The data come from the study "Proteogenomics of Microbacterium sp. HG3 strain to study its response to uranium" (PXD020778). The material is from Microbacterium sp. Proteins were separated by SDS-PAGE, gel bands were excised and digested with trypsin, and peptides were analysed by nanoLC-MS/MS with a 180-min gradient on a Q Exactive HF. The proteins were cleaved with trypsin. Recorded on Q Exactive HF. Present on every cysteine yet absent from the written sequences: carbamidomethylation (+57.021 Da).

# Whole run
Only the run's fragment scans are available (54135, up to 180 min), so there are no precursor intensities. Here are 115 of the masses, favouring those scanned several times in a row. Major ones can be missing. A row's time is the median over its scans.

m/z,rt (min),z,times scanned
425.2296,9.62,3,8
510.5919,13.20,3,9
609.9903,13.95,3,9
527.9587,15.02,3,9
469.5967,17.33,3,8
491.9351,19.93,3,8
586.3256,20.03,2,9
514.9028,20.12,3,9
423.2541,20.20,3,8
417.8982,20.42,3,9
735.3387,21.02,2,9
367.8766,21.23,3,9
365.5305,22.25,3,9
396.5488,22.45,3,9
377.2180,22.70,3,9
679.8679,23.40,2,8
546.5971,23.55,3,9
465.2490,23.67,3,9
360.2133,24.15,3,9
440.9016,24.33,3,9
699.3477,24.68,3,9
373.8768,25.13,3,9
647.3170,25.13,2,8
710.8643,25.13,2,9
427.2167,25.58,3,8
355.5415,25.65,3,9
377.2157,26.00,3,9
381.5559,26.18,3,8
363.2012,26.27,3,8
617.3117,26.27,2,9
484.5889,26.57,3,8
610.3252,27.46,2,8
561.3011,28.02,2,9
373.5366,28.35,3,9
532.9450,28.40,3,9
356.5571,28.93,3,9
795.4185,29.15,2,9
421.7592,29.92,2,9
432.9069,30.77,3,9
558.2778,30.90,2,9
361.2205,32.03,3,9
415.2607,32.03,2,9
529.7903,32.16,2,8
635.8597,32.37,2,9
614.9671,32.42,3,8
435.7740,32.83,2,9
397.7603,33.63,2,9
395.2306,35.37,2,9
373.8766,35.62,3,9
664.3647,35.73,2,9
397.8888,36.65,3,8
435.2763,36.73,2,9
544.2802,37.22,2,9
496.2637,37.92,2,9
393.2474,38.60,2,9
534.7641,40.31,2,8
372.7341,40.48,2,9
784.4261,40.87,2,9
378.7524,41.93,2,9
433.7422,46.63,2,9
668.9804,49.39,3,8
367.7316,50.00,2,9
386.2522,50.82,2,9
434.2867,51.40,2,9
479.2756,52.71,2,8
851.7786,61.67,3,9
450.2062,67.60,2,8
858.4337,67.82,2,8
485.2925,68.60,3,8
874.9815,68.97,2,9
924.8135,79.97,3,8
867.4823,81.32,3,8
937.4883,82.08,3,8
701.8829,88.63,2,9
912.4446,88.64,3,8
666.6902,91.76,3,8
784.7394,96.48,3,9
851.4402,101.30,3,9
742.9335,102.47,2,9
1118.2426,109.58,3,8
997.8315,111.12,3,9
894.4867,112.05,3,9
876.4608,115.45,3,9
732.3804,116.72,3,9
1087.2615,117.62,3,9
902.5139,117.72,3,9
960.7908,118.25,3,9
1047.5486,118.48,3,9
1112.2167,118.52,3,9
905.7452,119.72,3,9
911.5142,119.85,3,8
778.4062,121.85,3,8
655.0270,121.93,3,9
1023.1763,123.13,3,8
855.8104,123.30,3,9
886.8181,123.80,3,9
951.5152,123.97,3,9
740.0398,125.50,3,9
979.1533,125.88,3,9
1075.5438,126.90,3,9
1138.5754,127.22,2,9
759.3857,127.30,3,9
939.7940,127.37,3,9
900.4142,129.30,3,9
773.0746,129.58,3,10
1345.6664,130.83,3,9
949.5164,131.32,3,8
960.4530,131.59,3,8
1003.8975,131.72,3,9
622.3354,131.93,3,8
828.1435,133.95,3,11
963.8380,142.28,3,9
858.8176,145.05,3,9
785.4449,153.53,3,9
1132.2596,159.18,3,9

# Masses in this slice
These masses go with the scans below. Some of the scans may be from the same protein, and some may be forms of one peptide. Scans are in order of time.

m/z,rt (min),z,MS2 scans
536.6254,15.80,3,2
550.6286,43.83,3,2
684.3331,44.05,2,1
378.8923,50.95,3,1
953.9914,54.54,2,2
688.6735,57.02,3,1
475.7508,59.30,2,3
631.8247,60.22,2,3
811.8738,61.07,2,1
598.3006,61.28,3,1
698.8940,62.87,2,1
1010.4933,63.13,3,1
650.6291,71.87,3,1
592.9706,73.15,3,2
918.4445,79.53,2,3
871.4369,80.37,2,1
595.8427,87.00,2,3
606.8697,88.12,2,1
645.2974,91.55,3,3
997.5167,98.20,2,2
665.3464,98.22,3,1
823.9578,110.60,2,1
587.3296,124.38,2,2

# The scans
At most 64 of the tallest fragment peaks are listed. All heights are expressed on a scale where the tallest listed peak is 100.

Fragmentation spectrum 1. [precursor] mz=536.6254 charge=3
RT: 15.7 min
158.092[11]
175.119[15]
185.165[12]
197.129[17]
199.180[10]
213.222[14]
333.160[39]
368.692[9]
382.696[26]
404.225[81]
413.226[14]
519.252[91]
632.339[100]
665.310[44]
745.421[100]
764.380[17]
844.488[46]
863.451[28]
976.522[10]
Peak assignments: {"y(1) +R": 175.12, "y(4) +TAG": 404.23, "y(5) +D": 519.25, "y(6) +I": 632.34, "y(7) +I": 745.42, "y(8) +V": 844.49, "b(3) +RQQ": 413.23, "b(5) +HD": 665.31, "b(5)^2": 333.16, "b(6) +V": 764.38, "b(6)^2": 382.70, "b(7) +V": 863.45, "b(8) +I": 976.52, "y(1)-NH3": 158.09}
Call: RQQHDVVIIDTAGR
Match probability: 0.99
Protein: Signal recognition particle protein (ffh, A0AAD3ZZP9, Microbacterium maritypicum)

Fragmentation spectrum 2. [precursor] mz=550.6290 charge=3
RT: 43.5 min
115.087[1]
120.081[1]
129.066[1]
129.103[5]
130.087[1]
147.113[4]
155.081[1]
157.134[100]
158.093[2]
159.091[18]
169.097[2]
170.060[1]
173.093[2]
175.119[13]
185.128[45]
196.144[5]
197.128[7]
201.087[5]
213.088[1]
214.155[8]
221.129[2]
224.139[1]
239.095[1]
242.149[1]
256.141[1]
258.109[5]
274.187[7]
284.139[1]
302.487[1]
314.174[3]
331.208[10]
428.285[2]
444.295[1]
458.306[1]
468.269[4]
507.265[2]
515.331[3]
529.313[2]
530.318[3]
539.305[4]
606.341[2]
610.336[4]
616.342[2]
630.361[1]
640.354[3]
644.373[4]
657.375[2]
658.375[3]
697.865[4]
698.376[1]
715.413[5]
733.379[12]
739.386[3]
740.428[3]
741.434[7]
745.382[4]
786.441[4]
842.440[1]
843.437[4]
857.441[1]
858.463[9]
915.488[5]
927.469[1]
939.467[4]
Peak assignments: {"y(1) +R": 175.12, "y(2) +V": 274.19, "y(3) +G": 331.21, "y(4) +H": 468.27, "y(5) +A": 539.31, "y(6) +A": 610.34, "y(7) +E": 739.39, "y(9) +AE": 939.47, "y(12)^2 +ALR": 640.35, "y(13)^2 +D": 697.87, "y(14)^2 +A": 733.38, "b(2) +AL": 185.13, "y(1)-NH3": 158.09, "a(2)": 157.13, "internal AE-CO": 173.09, "internal AE": 201.09, "internal ADA": 258.11}
Call: ALADALRAEEAAHGVR
Match probability: 0.99
Probable co-eluting peptide: HAGAAVVLSPDGDIVAR (3+, m/z 549.97): y(4) 458.31, b(6) 507.27, b(7) 606.34, y(6) 630.36, y(7) 745.38, y(8) 842.44

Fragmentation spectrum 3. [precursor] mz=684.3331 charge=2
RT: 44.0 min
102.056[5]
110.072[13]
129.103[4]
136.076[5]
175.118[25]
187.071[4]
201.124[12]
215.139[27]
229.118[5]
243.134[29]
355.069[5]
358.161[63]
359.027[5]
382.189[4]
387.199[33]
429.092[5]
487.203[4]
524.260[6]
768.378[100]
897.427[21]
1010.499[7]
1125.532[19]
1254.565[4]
Peak assignments: {"y(1) +R": 175.12, "y(3) +PD": 387.20, "y(4) +H": 524.26, "y(6) +PF": 768.38, "y(7) +E": 897.43, "y(8) +L": 1010.50, "y(9) +D": 1125.53, "y(10) +E": 1254.57, "b(2) +LE": 243.13, "b(3) +D": 358.16, "a(2)": 215.14, "internal DL-CO": 201.12, "internal DL": 229.12, "internal PFH": 382.19, "internal EDLE": 487.20, "imm(E)": 102.06, "imm(H)": 110.07}
Call: LEDLEPFHPDR
Match probability: 0.99
Protein: Signal recognition particle protein (ffh, A0AAD3ZZP9, Microbacterium maritypicum)

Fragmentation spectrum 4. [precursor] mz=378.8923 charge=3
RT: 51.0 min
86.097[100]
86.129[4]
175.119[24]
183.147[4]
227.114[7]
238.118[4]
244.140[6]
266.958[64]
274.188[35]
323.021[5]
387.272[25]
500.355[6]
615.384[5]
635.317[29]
Peak assignments: {"y(1) +R": 175.12, "y(2) +V": 274.19, "y(3) +I": 387.27, "y(4) +L": 500.36, "y(5) +D": 615.38, "b(2) +SR": 244.14, "b(5) +YLD": 635.32, "b(2)-NH3": 227.11, "imm(L/I)": 86.10}
Call: SRYLDLIVR
Match probability: 0.99
Protein: Lysine--tRNA ligase (lysS, A0ACD4B866, Microbacterium maritypicum)

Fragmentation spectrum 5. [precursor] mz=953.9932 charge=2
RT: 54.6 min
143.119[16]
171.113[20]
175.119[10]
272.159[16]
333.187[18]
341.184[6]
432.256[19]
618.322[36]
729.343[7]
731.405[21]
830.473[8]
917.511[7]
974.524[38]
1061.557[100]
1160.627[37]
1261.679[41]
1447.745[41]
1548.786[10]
Peak assignments: {"y(1) +R": 175.12, "y(3) +SA": 333.19, "y(4) +V": 432.26, "y(6) +GE": 618.32, "y(7) +I": 731.41, "y(8) +V": 830.47, "y(9) +S": 917.51, "y(10) +G": 974.52, "y(11) +S": 1061.56, "y(12) +V": 1160.63, "y(13) +T": 1261.68, "y(15) +GE": 1447.75, "y(16) +T": 1548.79, "b(2) +AV": 171.11, "b(3) +T": 272.16, "b(4)-H2O": 341.18, "b(8)-H2O": 729.34, "a(2)": 143.12}
Call: AVTSTGETVSGSVIGEVSAR
Match probability: 0.99

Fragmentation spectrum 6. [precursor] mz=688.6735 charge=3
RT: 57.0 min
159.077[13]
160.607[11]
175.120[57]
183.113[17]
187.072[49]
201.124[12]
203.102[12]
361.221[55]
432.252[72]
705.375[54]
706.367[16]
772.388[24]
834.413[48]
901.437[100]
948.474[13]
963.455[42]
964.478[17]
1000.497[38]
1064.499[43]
Peak assignments: {"y(1) +R": 175.12, "y(3) +SV": 361.22, "y(4) +A": 432.25, "y(6) +CL": 705.38, "y(7) +E": 834.41, "y(8) +E": 963.46, "y(9) +T": 1064.50, "b(8)": 772.39, "b(9) +E": 901.44, "b(10) +V": 1000.50, "internal TG": 159.08, "internal VT-H2O": 183.11, "internal GE": 187.07, "internal VT": 201.12}
Call: DRLTGTAGEVTEECLASVR
Match probability: 0.99

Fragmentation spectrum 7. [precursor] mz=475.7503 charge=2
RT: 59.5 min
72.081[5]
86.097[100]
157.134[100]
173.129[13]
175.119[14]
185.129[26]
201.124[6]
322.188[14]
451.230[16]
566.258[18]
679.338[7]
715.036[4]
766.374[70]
Peak assignments: {"y(1) +R": 175.12, "y(2) +F": 322.19, "y(3) +E": 451.23, "y(4) +D": 566.26, "y(5) +L": 679.34, "y(6) +S": 766.37, "b(2) +AL": 185.13, "a(2)": 157.13, "internal LS-CO": 173.13, "internal LS": 201.12, "imm(L/I)": 86.10}
Call: ALSLDEFR
Match probability: 0.99

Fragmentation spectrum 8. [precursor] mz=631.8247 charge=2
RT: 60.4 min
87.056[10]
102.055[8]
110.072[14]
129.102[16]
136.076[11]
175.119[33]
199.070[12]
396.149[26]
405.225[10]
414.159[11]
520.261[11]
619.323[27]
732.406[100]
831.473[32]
Peak assignments: {"y(1) +R": 175.12, "y(3) +VM": 405.23, "y(5) +VD": 619.32, "y(6) +L": 732.41, "y(7) +V": 831.47, "b(2)-H2O": 199.07, "b(4)-H2O": 414.16, "a(1)": 102.06, "imm(N)": 87.06}
Call: ESNTVLVDVMR
Match probability: 0.99
Protein: Glutamate-5-semialdehyde dehydrogenase (NMQ05_07690, A0ACD4BA54, Microbacterium maritypicum)

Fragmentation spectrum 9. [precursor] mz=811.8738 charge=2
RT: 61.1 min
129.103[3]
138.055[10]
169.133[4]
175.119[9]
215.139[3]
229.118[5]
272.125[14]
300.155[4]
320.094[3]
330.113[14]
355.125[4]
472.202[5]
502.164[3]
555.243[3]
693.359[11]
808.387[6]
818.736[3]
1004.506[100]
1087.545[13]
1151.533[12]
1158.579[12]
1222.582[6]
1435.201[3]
Peak assignments: {"y(1) +R": 175.12, "y(5)": 693.36, "y(6) +D": 808.39, "y(8) +PV": 1004.51, "y(9) +M(ox)": 1151.53, "y(10) +A": 1222.58, "b(3) +GDV": 272.13, "b(5) +EA": 472.20, "y(9)-CH4SO": 1087.55, "y(10)-CH4SO": 1158.58, "b(6)-CH4SO": 555.24, "internal VE": 229.12, "internal VEA": 300.16}
Call: GDVEAM(ox)PVDEEFLR
Match probability: 0.99
Protein: Lysine--tRNA ligase (lysS, A0ACD4B866, Microbacterium maritypicum)

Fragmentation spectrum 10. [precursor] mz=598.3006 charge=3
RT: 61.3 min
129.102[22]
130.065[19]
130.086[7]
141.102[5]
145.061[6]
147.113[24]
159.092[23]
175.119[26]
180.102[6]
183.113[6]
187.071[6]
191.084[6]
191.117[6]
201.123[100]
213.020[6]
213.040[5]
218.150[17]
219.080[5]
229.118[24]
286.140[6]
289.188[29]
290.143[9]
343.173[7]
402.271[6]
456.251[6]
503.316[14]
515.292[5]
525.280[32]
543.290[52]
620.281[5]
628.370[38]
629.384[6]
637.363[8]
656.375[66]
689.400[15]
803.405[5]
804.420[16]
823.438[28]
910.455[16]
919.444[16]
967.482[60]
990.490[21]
Peak assignments: {"y(1) +K": 147.11, "y(2) +A": 218.15, "y(3) +A": 289.19, "y(4) +I": 402.27, "y(5) +T": 503.32, "y(6) +W": 689.40, "y(7) +D": 804.42, "y(8) +D": 919.44, "y(9) +A": 990.49, "b(3) +RGE": 343.17, "b(4) +L": 456.25, "b(5) +S": 543.29, "b(6) +I": 656.38, "b(7) +M(ox)": 803.41, "y(1)-H2O": 129.10, "y(1)-NH3": 130.09, "y(2)-NH3": 201.12, "b(5)-H2O": 525.28, "a(5)": 515.29, "internal GE": 187.07, "internal M(ox)A-CO": 191.08, "internal M(ox)A": 219.08, "imm(W)": 159.09}
Call: RGELSIM(ox)ADDWTIAAK
Match probability: 0.99
Protein: Lysine--tRNA ligase (lysS, A0ACD4B866, Microbacterium maritypicum)

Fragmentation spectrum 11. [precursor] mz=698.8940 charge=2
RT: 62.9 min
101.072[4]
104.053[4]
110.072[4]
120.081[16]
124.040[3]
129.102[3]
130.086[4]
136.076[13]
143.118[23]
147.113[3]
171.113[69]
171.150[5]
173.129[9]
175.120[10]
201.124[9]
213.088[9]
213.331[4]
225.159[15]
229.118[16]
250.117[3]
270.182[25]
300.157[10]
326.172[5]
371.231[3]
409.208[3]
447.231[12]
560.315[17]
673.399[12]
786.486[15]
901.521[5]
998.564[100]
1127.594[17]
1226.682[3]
Peak assignments: {"y(1) +R": 175.12, "y(4) +SGQ": 447.23, "y(5) +I": 560.32, "y(6) +I": 673.40, "y(7) +L": 786.49, "y(8) +D": 901.52, "y(9) +P": 998.56, "y(10) +E": 1127.59, "y(11) +V": 1226.68, "b(2) +VA": 171.11, "b(3) +V": 270.18, "a(2)": 143.12, "internal IS-CO": 173.13, "internal IS": 201.12, "internal PD": 213.09, "internal VE": 229.12, "internal AVE": 300.16, "internal VEP": 326.17, "internal IISG": 371.23, "imm(Q)": 101.07}
Call: VAVEPDLIISGQR
Match probability: 0.99
Protein: ABC transporter substrate-binding protein (PWF71_03625, A0AAJ6ARD7, Microbacterium maritypicum)

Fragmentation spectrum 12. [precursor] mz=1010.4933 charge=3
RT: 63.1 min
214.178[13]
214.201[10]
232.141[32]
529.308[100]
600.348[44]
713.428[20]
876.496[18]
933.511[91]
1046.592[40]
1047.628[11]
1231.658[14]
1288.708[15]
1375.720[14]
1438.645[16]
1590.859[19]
Peak assignments: {"y(2) +GR": 232.14, "y(5) +PTV": 529.31, "y(6) +A": 600.35, "y(7) +L": 713.43, "y(8) +Y": 876.50, "y(9) +G": 933.51, "y(10) +I": 1046.59, "y(12) +GQ": 1231.66, "y(13) +G": 1288.71, "y(14) +S": 1375.72, "b(14)": 1438.65}
Call: AKAAYDDADTVM(ox)AVNTSGGQIGYLAPTVGR via the M+1 peak
Match probability: 0.90

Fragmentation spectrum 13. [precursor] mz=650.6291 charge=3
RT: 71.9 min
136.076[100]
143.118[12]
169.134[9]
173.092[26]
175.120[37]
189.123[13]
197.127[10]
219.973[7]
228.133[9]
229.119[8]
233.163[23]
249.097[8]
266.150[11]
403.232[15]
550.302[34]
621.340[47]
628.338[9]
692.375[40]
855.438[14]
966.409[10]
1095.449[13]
Peak assignments: {"y(1) +R": 175.12, "y(3) +VE": 403.23, "y(4) +F": 550.30, "y(5) +A": 621.34, "y(6) +A": 692.38, "y(7) +Y": 855.44, "b(7)": 966.41, "b(8) +E": 1095.45, "a(2)": 233.16, "internal VE": 229.12, "imm(Y)": 136.08}
Call: FLEHYM(ox)EEYAAFVER
Match probability: 0.99

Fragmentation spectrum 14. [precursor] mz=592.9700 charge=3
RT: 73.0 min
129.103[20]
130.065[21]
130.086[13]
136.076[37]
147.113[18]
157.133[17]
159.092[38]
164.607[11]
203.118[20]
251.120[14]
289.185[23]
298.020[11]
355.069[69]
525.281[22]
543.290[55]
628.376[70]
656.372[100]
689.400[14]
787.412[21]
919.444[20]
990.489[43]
Against scan 10, the neutral mass is about 15.99 Da lighter. The peaks in common include scan 10's b(5), b(6), y(1), y(3), y(6), y(8) and y(9). Shifted by that mass: that scan's b(7) to 787.41.
Peak assignments: {"y(1) +K": 147.11, "y(3) +AA": 289.19, "y(6) +WTI": 689.40, "y(8) +DD": 919.44, "y(9) +A": 990.49, "b(5)": 543.29, "b(6) +I": 656.37, "b(7) +M": 787.41, "y(1)-H2O": 129.10, "y(1)-NH3": 130.09, "b(5)-H2O": 525.28, "a(6)": 628.38, "imm(W)": 159.09}
Call: RGELSIMADDWTIAAK
Match probability: 0.90
Protein: Lysine--tRNA ligase (lysS, A0ACD4B866, Microbacterium maritypicum)

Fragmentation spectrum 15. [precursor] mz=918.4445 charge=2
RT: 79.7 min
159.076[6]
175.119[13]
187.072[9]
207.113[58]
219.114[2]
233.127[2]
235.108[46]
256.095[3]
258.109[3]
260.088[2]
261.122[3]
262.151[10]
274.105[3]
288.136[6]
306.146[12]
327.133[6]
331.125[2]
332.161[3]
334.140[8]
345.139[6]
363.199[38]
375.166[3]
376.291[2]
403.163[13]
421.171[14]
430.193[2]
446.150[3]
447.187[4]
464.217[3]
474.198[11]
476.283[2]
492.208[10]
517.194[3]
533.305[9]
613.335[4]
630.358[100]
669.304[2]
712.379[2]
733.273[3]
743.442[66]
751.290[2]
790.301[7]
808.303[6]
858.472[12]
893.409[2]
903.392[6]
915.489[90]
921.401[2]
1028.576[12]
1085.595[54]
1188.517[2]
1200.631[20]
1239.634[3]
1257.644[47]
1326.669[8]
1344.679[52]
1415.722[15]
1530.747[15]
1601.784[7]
Peak assignments: {"y(1) +R": 175.12, "y(2) +S": 262.15, "y(3) +T": 363.20, "y(4) +I": 476.28, "y(5) +G": 533.31, "y(6) +P": 630.36, "y(7) +L": 743.44, "y(8) +D": 858.47, "y(9) +G": 915.49, "y(10) +I": 1028.58, "y(11) +G": 1085.60, "y(12) +D": 1200.63, "y(13) +G": 1257.64, "y(14) +S": 1344.68, "y(15) +A": 1415.72, "y(16) +D": 1530.75, "y(17) +A": 1601.78, "b(2) +SF": 235.11, "b(3) +A": 306.15, "b(4) +D": 421.17, "b(5) +A": 492.21, "b(8) +SGD": 751.29, "b(9) +G": 808.30, "b(10) +I": 921.40, "y(6)-NH3": 613.34, "y(13)-H2O": 1239.63, "y(14)-H2O": 1326.67, "b(3)-H2O": 288.14, "b(4)-H2O": 403.16, "b(5)-H2O": 474.20, "b(8)-H2O": 733.27, "b(9)-H2O": 790.30, "b(10)-H2O": 903.39, "b(13)-H2O": 1188.52, "a(2)": 207.11, "a(5)": 464.22, "internal AS": 159.08, "internal AD": 187.07, "internal FA": 219.11, "internal DAS-H2O": 256.10, "internal ADA": 258.11, "internal SGD": 260.09, "internal DAS": 274.11, "internal DASG": 331.13, "internal FAD": 334.14, "internal ADAS": 345.14}
Call: SFADASGDGIGDLPGITSR
Match probability: 0.99
Protein: Glycoside hydrolase family 13 protein (F6W70_11525, A0AAD3ZY46, Microbacterium maritypicum)

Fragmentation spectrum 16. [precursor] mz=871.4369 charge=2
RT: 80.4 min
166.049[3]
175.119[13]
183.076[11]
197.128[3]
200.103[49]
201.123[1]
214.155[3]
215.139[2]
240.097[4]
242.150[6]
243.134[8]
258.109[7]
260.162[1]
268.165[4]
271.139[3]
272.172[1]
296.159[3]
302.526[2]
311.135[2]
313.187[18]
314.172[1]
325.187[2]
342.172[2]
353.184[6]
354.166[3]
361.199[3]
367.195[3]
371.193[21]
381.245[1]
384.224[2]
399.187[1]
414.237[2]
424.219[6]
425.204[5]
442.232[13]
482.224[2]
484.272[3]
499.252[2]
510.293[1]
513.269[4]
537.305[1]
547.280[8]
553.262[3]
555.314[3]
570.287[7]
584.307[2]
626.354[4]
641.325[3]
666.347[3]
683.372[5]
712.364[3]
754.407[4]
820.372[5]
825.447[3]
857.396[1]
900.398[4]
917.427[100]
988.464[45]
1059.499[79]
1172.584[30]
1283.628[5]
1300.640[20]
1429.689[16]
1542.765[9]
Peak assignments: {"y(1) +R": 175.12, "y(2) +W": 361.20, "y(3) +W": 547.28, "y(6) +GSE": 820.37, "y(7) +P": 917.43, "y(8) +A": 988.46, "y(9) +A": 1059.50, "y(10) +I": 1172.58, "y(11) +Q": 1300.64, "y(12) +E": 1429.69, "y(13) +L": 1542.77, "b(2) +AQ": 200.10, "b(3) +L": 313.19, "b(4) +E": 442.23, "b(5) +Q": 570.29, "b(6) +I": 683.37, "b(7) +A": 754.41, "b(8) +A": 825.45, "y(7)-NH3": 900.40, "y(11)-NH3": 1283.63, "b(2)-NH3": 183.08, "b(3)-NH3": 296.16, "b(4)-H2O": 424.22, "b(4)-NH3": 425.20, "b(5)-NH3": 553.26, "b(6)-NH3": 666.35, "a(4)": 414.24, "internal QL-CO": 214.16, "internal LE-CO": 215.14, "internal EQ-H2O": 240.10, "internal QL": 242.15, "internal LE": 243.13, "internal EQ": 258.11, "internal QLE-H2O": 353.18, "internal QLE": 371.19, "internal QIAA": 384.22, "internal QLEQ": 499.25}
Call: AQLEQIAAPGSEWWR
Match probability: 0.99
Protein: Glycoside hydrolase family 13 protein (F6W70_11525, A0AAD3ZY46, Microbacterium maritypicum)

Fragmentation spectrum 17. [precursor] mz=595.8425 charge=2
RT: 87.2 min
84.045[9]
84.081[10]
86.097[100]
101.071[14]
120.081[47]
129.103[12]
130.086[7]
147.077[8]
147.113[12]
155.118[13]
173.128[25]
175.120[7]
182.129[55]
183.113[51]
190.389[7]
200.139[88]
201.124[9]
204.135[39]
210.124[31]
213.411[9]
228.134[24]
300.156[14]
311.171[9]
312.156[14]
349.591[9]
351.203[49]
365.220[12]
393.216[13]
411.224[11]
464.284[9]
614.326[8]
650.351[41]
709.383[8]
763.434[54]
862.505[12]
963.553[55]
Peak assignments: {"y(1) +K": 147.11, "y(2) +G": 204.14, "y(3) +F": 351.20, "y(4) +I": 464.28, "y(6) +GE": 650.35, "y(7) +L": 763.43, "y(8) +V": 862.51, "y(9) +T": 963.55, "b(2) +QV": 228.13, "y(1)-H2O": 129.10, "y(1)-NH3": 130.09, "b(2)-H2O": 210.12, "b(3)-H2O": 311.17, "b(3)-NH3": 312.16, "b(4)-NH3": 411.22, "b(7)-H2O": 709.38, "a(1)": 101.07, "a(2)": 200.14, "internal VT-CO": 173.13, "internal VT-H2O": 183.11, "internal VT": 201.12, "internal LGE": 300.16, "imm(E-H2O)": 84.05, "imm(K-NH3)": 84.08, "imm(L/I)": 86.10, "imm(F)": 120.08}
Call: QVTVLGEIFGK
Match probability: 0.99
Protein: ABC transporter substrate-binding protein (PWF71_03625, A0AAJ6ARD7, Microbacterium maritypicum)

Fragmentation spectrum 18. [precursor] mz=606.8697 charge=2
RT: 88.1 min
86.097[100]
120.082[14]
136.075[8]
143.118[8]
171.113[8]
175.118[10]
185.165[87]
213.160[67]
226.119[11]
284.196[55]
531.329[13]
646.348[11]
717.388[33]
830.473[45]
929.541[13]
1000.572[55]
Peak assignments: {"y(1) +R": 175.12, "y(5)": 531.33, "y(6) +D": 646.35, "y(7) +A": 717.39, "y(8) +L": 830.47, "y(9) +V": 929.54, "y(10) +A": 1000.57, "b(2) +VI": 213.16, "b(3) +A": 284.20, "a(2)": 185.17, "internal AV-CO": 143.12, "internal AV": 171.11, "imm(L/I)": 86.10}
Call: VIAVLADIVGSR
Match probability: 0.99
Protein: SatD family protein (NMQ05_06710, A0ACD4BA22, Microbacterium maritypicum)

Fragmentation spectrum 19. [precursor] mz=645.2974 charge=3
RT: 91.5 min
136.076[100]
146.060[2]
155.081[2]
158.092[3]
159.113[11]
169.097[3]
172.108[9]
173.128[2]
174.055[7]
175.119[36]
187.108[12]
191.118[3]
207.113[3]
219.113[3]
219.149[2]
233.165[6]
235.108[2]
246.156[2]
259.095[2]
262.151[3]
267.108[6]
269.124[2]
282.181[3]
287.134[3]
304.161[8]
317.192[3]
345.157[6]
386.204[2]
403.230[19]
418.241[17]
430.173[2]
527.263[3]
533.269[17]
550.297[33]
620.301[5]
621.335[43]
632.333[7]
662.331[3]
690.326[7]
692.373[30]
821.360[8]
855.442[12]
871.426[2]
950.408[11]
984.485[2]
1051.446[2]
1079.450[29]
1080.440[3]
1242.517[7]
Compared with scan 13, this peptide measures about 16.00 Da lighter. The peaks in common include scan 13's y(1), y(3), y(4), y(5), y(6) and y(7). Shifted by that mass: that scan's b(7) to 950.41, b(8) to 1079.45.
Peak assignments: {"y(1) +R": 175.12, "y(2) +E": 304.16, "y(3) +V": 403.23, "y(4) +F": 550.30, "y(5) +A": 621.34, "y(6) +A": 692.37, "y(7) +Y": 855.44, "y(8) +E": 984.49, "b(4)": 527.26, "b(5) +Y": 690.33, "b(6) +M": 821.36, "b(7) +E": 950.41, "b(8) +E": 1079.45, "b(9) +Y": 1242.52, "y(1)-NH3": 158.09, "y(2)-NH3": 287.13, "y(3)-NH3": 386.20, "y(4)-NH3": 533.27, "a(2)": 233.17, "a(5)": 662.33, "internal AF-CO": 191.12, "internal YA-CO": 207.11, "internal AF": 219.11, "internal YA": 235.11, "internal EE": 259.10, "internal EH": 267.11, "internal EHY": 430.17, "imm(Y)": 136.08}
Call: FLEHYMEEYAAFVER
Match probability: 0.99

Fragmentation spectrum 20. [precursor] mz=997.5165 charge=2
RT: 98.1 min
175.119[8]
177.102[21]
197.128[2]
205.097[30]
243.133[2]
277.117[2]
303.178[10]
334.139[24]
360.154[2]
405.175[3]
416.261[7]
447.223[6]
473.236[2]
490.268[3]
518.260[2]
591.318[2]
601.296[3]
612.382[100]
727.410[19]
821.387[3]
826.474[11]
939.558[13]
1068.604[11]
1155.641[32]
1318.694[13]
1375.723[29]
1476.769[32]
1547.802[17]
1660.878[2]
Peak assignments: {"y(1) +R": 175.12, "y(2) +Q": 303.18, "y(3) +I": 416.26, "y(5) +PV": 612.38, "y(6) +D": 727.41, "y(7) +V": 826.47, "y(8) +L": 939.56, "y(9) +E": 1068.60, "y(10) +S": 1155.64, "y(11) +Y": 1318.69, "y(12) +G": 1375.72, "y(13) +T": 1476.77, "y(14) +A": 1547.80, "y(15) +L": 1660.88, "b(2) +GF": 205.10, "b(3) +E": 334.14, "b(4) +L": 447.22, "b(5) +A": 518.26, "b(6)-H2O": 601.30, "b(8)-H2O": 821.39, "a(2)": 177.10, "a(5)": 490.27, "internal PV": 197.13, "internal EL": 243.13, "internal FE": 277.12}
Call: GFELATGYSELVDPVIQR
Match probability: 0.99
Protein: Lysine--tRNA ligase (lysS, A0ACD4B866, Microbacterium maritypicum)

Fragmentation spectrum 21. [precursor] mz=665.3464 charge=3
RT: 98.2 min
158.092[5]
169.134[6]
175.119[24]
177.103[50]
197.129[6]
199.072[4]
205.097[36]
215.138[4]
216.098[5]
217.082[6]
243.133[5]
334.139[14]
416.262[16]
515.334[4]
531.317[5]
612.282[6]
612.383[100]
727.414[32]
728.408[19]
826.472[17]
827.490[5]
The same neutral mass as scan 20, at another charge and at about the same time. Shared peaks include that scan's b(2), b(3), y(1), y(3), y(5), y(6) and y(7).
Peak assignments: {"y(1) +R": 175.12, "y(3) +IQ": 416.26, "y(4) +V": 515.33, "y(5) +P": 612.38, "y(6) +D": 727.41, "y(7) +V": 826.47, "b(2) +GF": 205.10, "b(3) +E": 334.14, "y(1)-NH3": 158.09, "a(2)": 177.10, "internal PV-CO": 169.13, "internal PV": 197.13, "internal SE-H2O": 199.07, "internal EL-CO": 215.14, "internal SE": 217.08, "internal EL": 243.13}
Call: GFELATGYSELVDPVIQR
Match probability: 0.90
Protein: Lysine--tRNA ligase (lysS, A0ACD4B866, Microbacterium maritypicum)

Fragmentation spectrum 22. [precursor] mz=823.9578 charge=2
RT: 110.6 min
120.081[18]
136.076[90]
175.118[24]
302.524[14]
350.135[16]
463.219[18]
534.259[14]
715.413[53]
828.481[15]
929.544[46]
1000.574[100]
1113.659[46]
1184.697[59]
Peak assignments: {"y(1) +R": 175.12, "y(7)": 715.41, "y(8) +I": 828.48, "y(9) +T": 929.54, "y(10) +A": 1000.57, "y(11) +I": 1113.66, "y(12) +A": 1184.70, "b(3) +ADY": 350.14, "b(4) +L": 463.22, "b(5) +A": 534.26, "imm(Y)": 136.08}
Call: ADYLAIATIAAGEIVR
Match probability: 0.99
Protein: Branched-chain amino acid ABC transporter permease (NMQ05_05235, A0ACD4B8T0, Microbacterium maritypicum)

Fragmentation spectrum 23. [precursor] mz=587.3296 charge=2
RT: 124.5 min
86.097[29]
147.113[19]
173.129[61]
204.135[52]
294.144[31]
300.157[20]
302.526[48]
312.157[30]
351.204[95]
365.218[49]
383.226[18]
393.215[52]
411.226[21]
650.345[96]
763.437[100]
Compared with scan 17, this peptide measures about 17.03 Da lighter. The peaks in common include that scan's y(1), y(2), y(3), y(6) and y(7).
Peak assignments: {"y(1) +K": 147.11, "y(2) +G": 204.14, "y(3) +F": 351.20, "y(6) +GEI": 650.35, "y(7) +L": 763.44, "b(3) +(pyro)-QVT": 312.16, "b(4) +V": 411.23, "b(3)-H2O": 294.14, "b(4)-H2O": 393.22, "internal LGE": 300.16, "imm(L/I)": 86.10}
Call: (pyro)-QVTVLGEIFGK
Match probability: 0.99
Protein: ABC transporter substrate-binding protein (PWF71_03625, A0AAJ6ARD7, Microbacterium maritypicum)

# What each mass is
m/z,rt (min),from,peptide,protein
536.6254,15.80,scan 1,RQQHDVVIIDTAGR,ffh
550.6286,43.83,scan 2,ALADALRAEEAAHGVR,-
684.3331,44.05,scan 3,LEDLEPFHPDR,ffh
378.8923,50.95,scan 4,SRYLDLIVR,lysS
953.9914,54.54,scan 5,AVTSTGETVSGSVIGEVSAR,-
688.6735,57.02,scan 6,DRLTGTAGEVTEECLASVR,-
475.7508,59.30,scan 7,ALSLDEFR,-
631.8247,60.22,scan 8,ESNTVLVDVMR,Glutamate-5-semialdehyde dehydrogenase (A0ACD4BA54)
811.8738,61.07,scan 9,GDVEAM(ox)PVDEEFLR,lysS
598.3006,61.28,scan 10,RGELSIM(ox)ADDWTIAAK,lysS
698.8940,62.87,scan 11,VAVEPDLIISGQR,ABC transporter substrate-binding protein (A0AAJ6ARD7)
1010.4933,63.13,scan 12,AKAAYDDADTVM(ox)AVNTSGGQIGYLAPTVGR via the M+1 peak,-
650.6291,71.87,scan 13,FLEHYM(ox)EEYAAFVER,-
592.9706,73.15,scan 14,RGELSIMADDWTIAAK,lysS
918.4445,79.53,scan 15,SFADASGDGIGDLPGITSR,Glycoside hydrolase family 13 protein (A0AAD3ZY46)
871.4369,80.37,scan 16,AQLEQIAAPGSEWWR,Glycoside hydrolase family 13 protein (A0AAD3ZY46)
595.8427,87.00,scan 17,QVTVLGEIFGK,ABC transporter substrate-binding protein (A0AAJ6ARD7)
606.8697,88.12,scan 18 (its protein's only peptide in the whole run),VIAVLADIVGSR,SatD family protein (A0ACD4BA22) (rests on one peptide)
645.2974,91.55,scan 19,FLEHYMEEYAAFVER,-
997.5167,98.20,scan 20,GFELATGYSELVDPVIQR,lysS
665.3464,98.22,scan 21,GFELATGYSELVDPVIQR,lysS
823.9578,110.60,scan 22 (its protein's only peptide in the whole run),ADYLAIATIAAGEIVR,Branched-chain amino acid ABC transporter permease (A0ACD4B8T0) (rests on one peptide)
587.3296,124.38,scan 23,(pyro)-QVTVLGEIFGK,ABC transporter substrate-binding protein (A0AAJ6ARD7)

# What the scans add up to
- Scans 1 and 3: 2 peptides of Signal recognition particle protein (ffh, A0AAD3ZZP9, Microbacterium maritypicum). These scans cover residues 185-198 and 283-293 of its 521 residues.
- Scans 4, 9, 10, 14, 20 and 21: 4 peptides of Lysine--tRNA ligase (lysS, A0ACD4B866, Microbacterium maritypicum). These scans cover residues 143-158, 178-186, 429-446 and 459-472 of its 510 residues.
- Scans 11, 17 and 23: 2 peptides of ABC transporter substrate-binding protein (PWF71_03625, A0AAJ6ARD7, Microbacterium maritypicum). These scans cover residues 112-124 and 159-169 of its 331 residues.
- Scans 15 and 16: 2 peptides of Glycoside hydrolase family 13 protein (F6W70_11525, A0AAD3ZY46, Microbacterium maritypicum). These scans cover residues 2-16 and 27-45 of its 556 residues.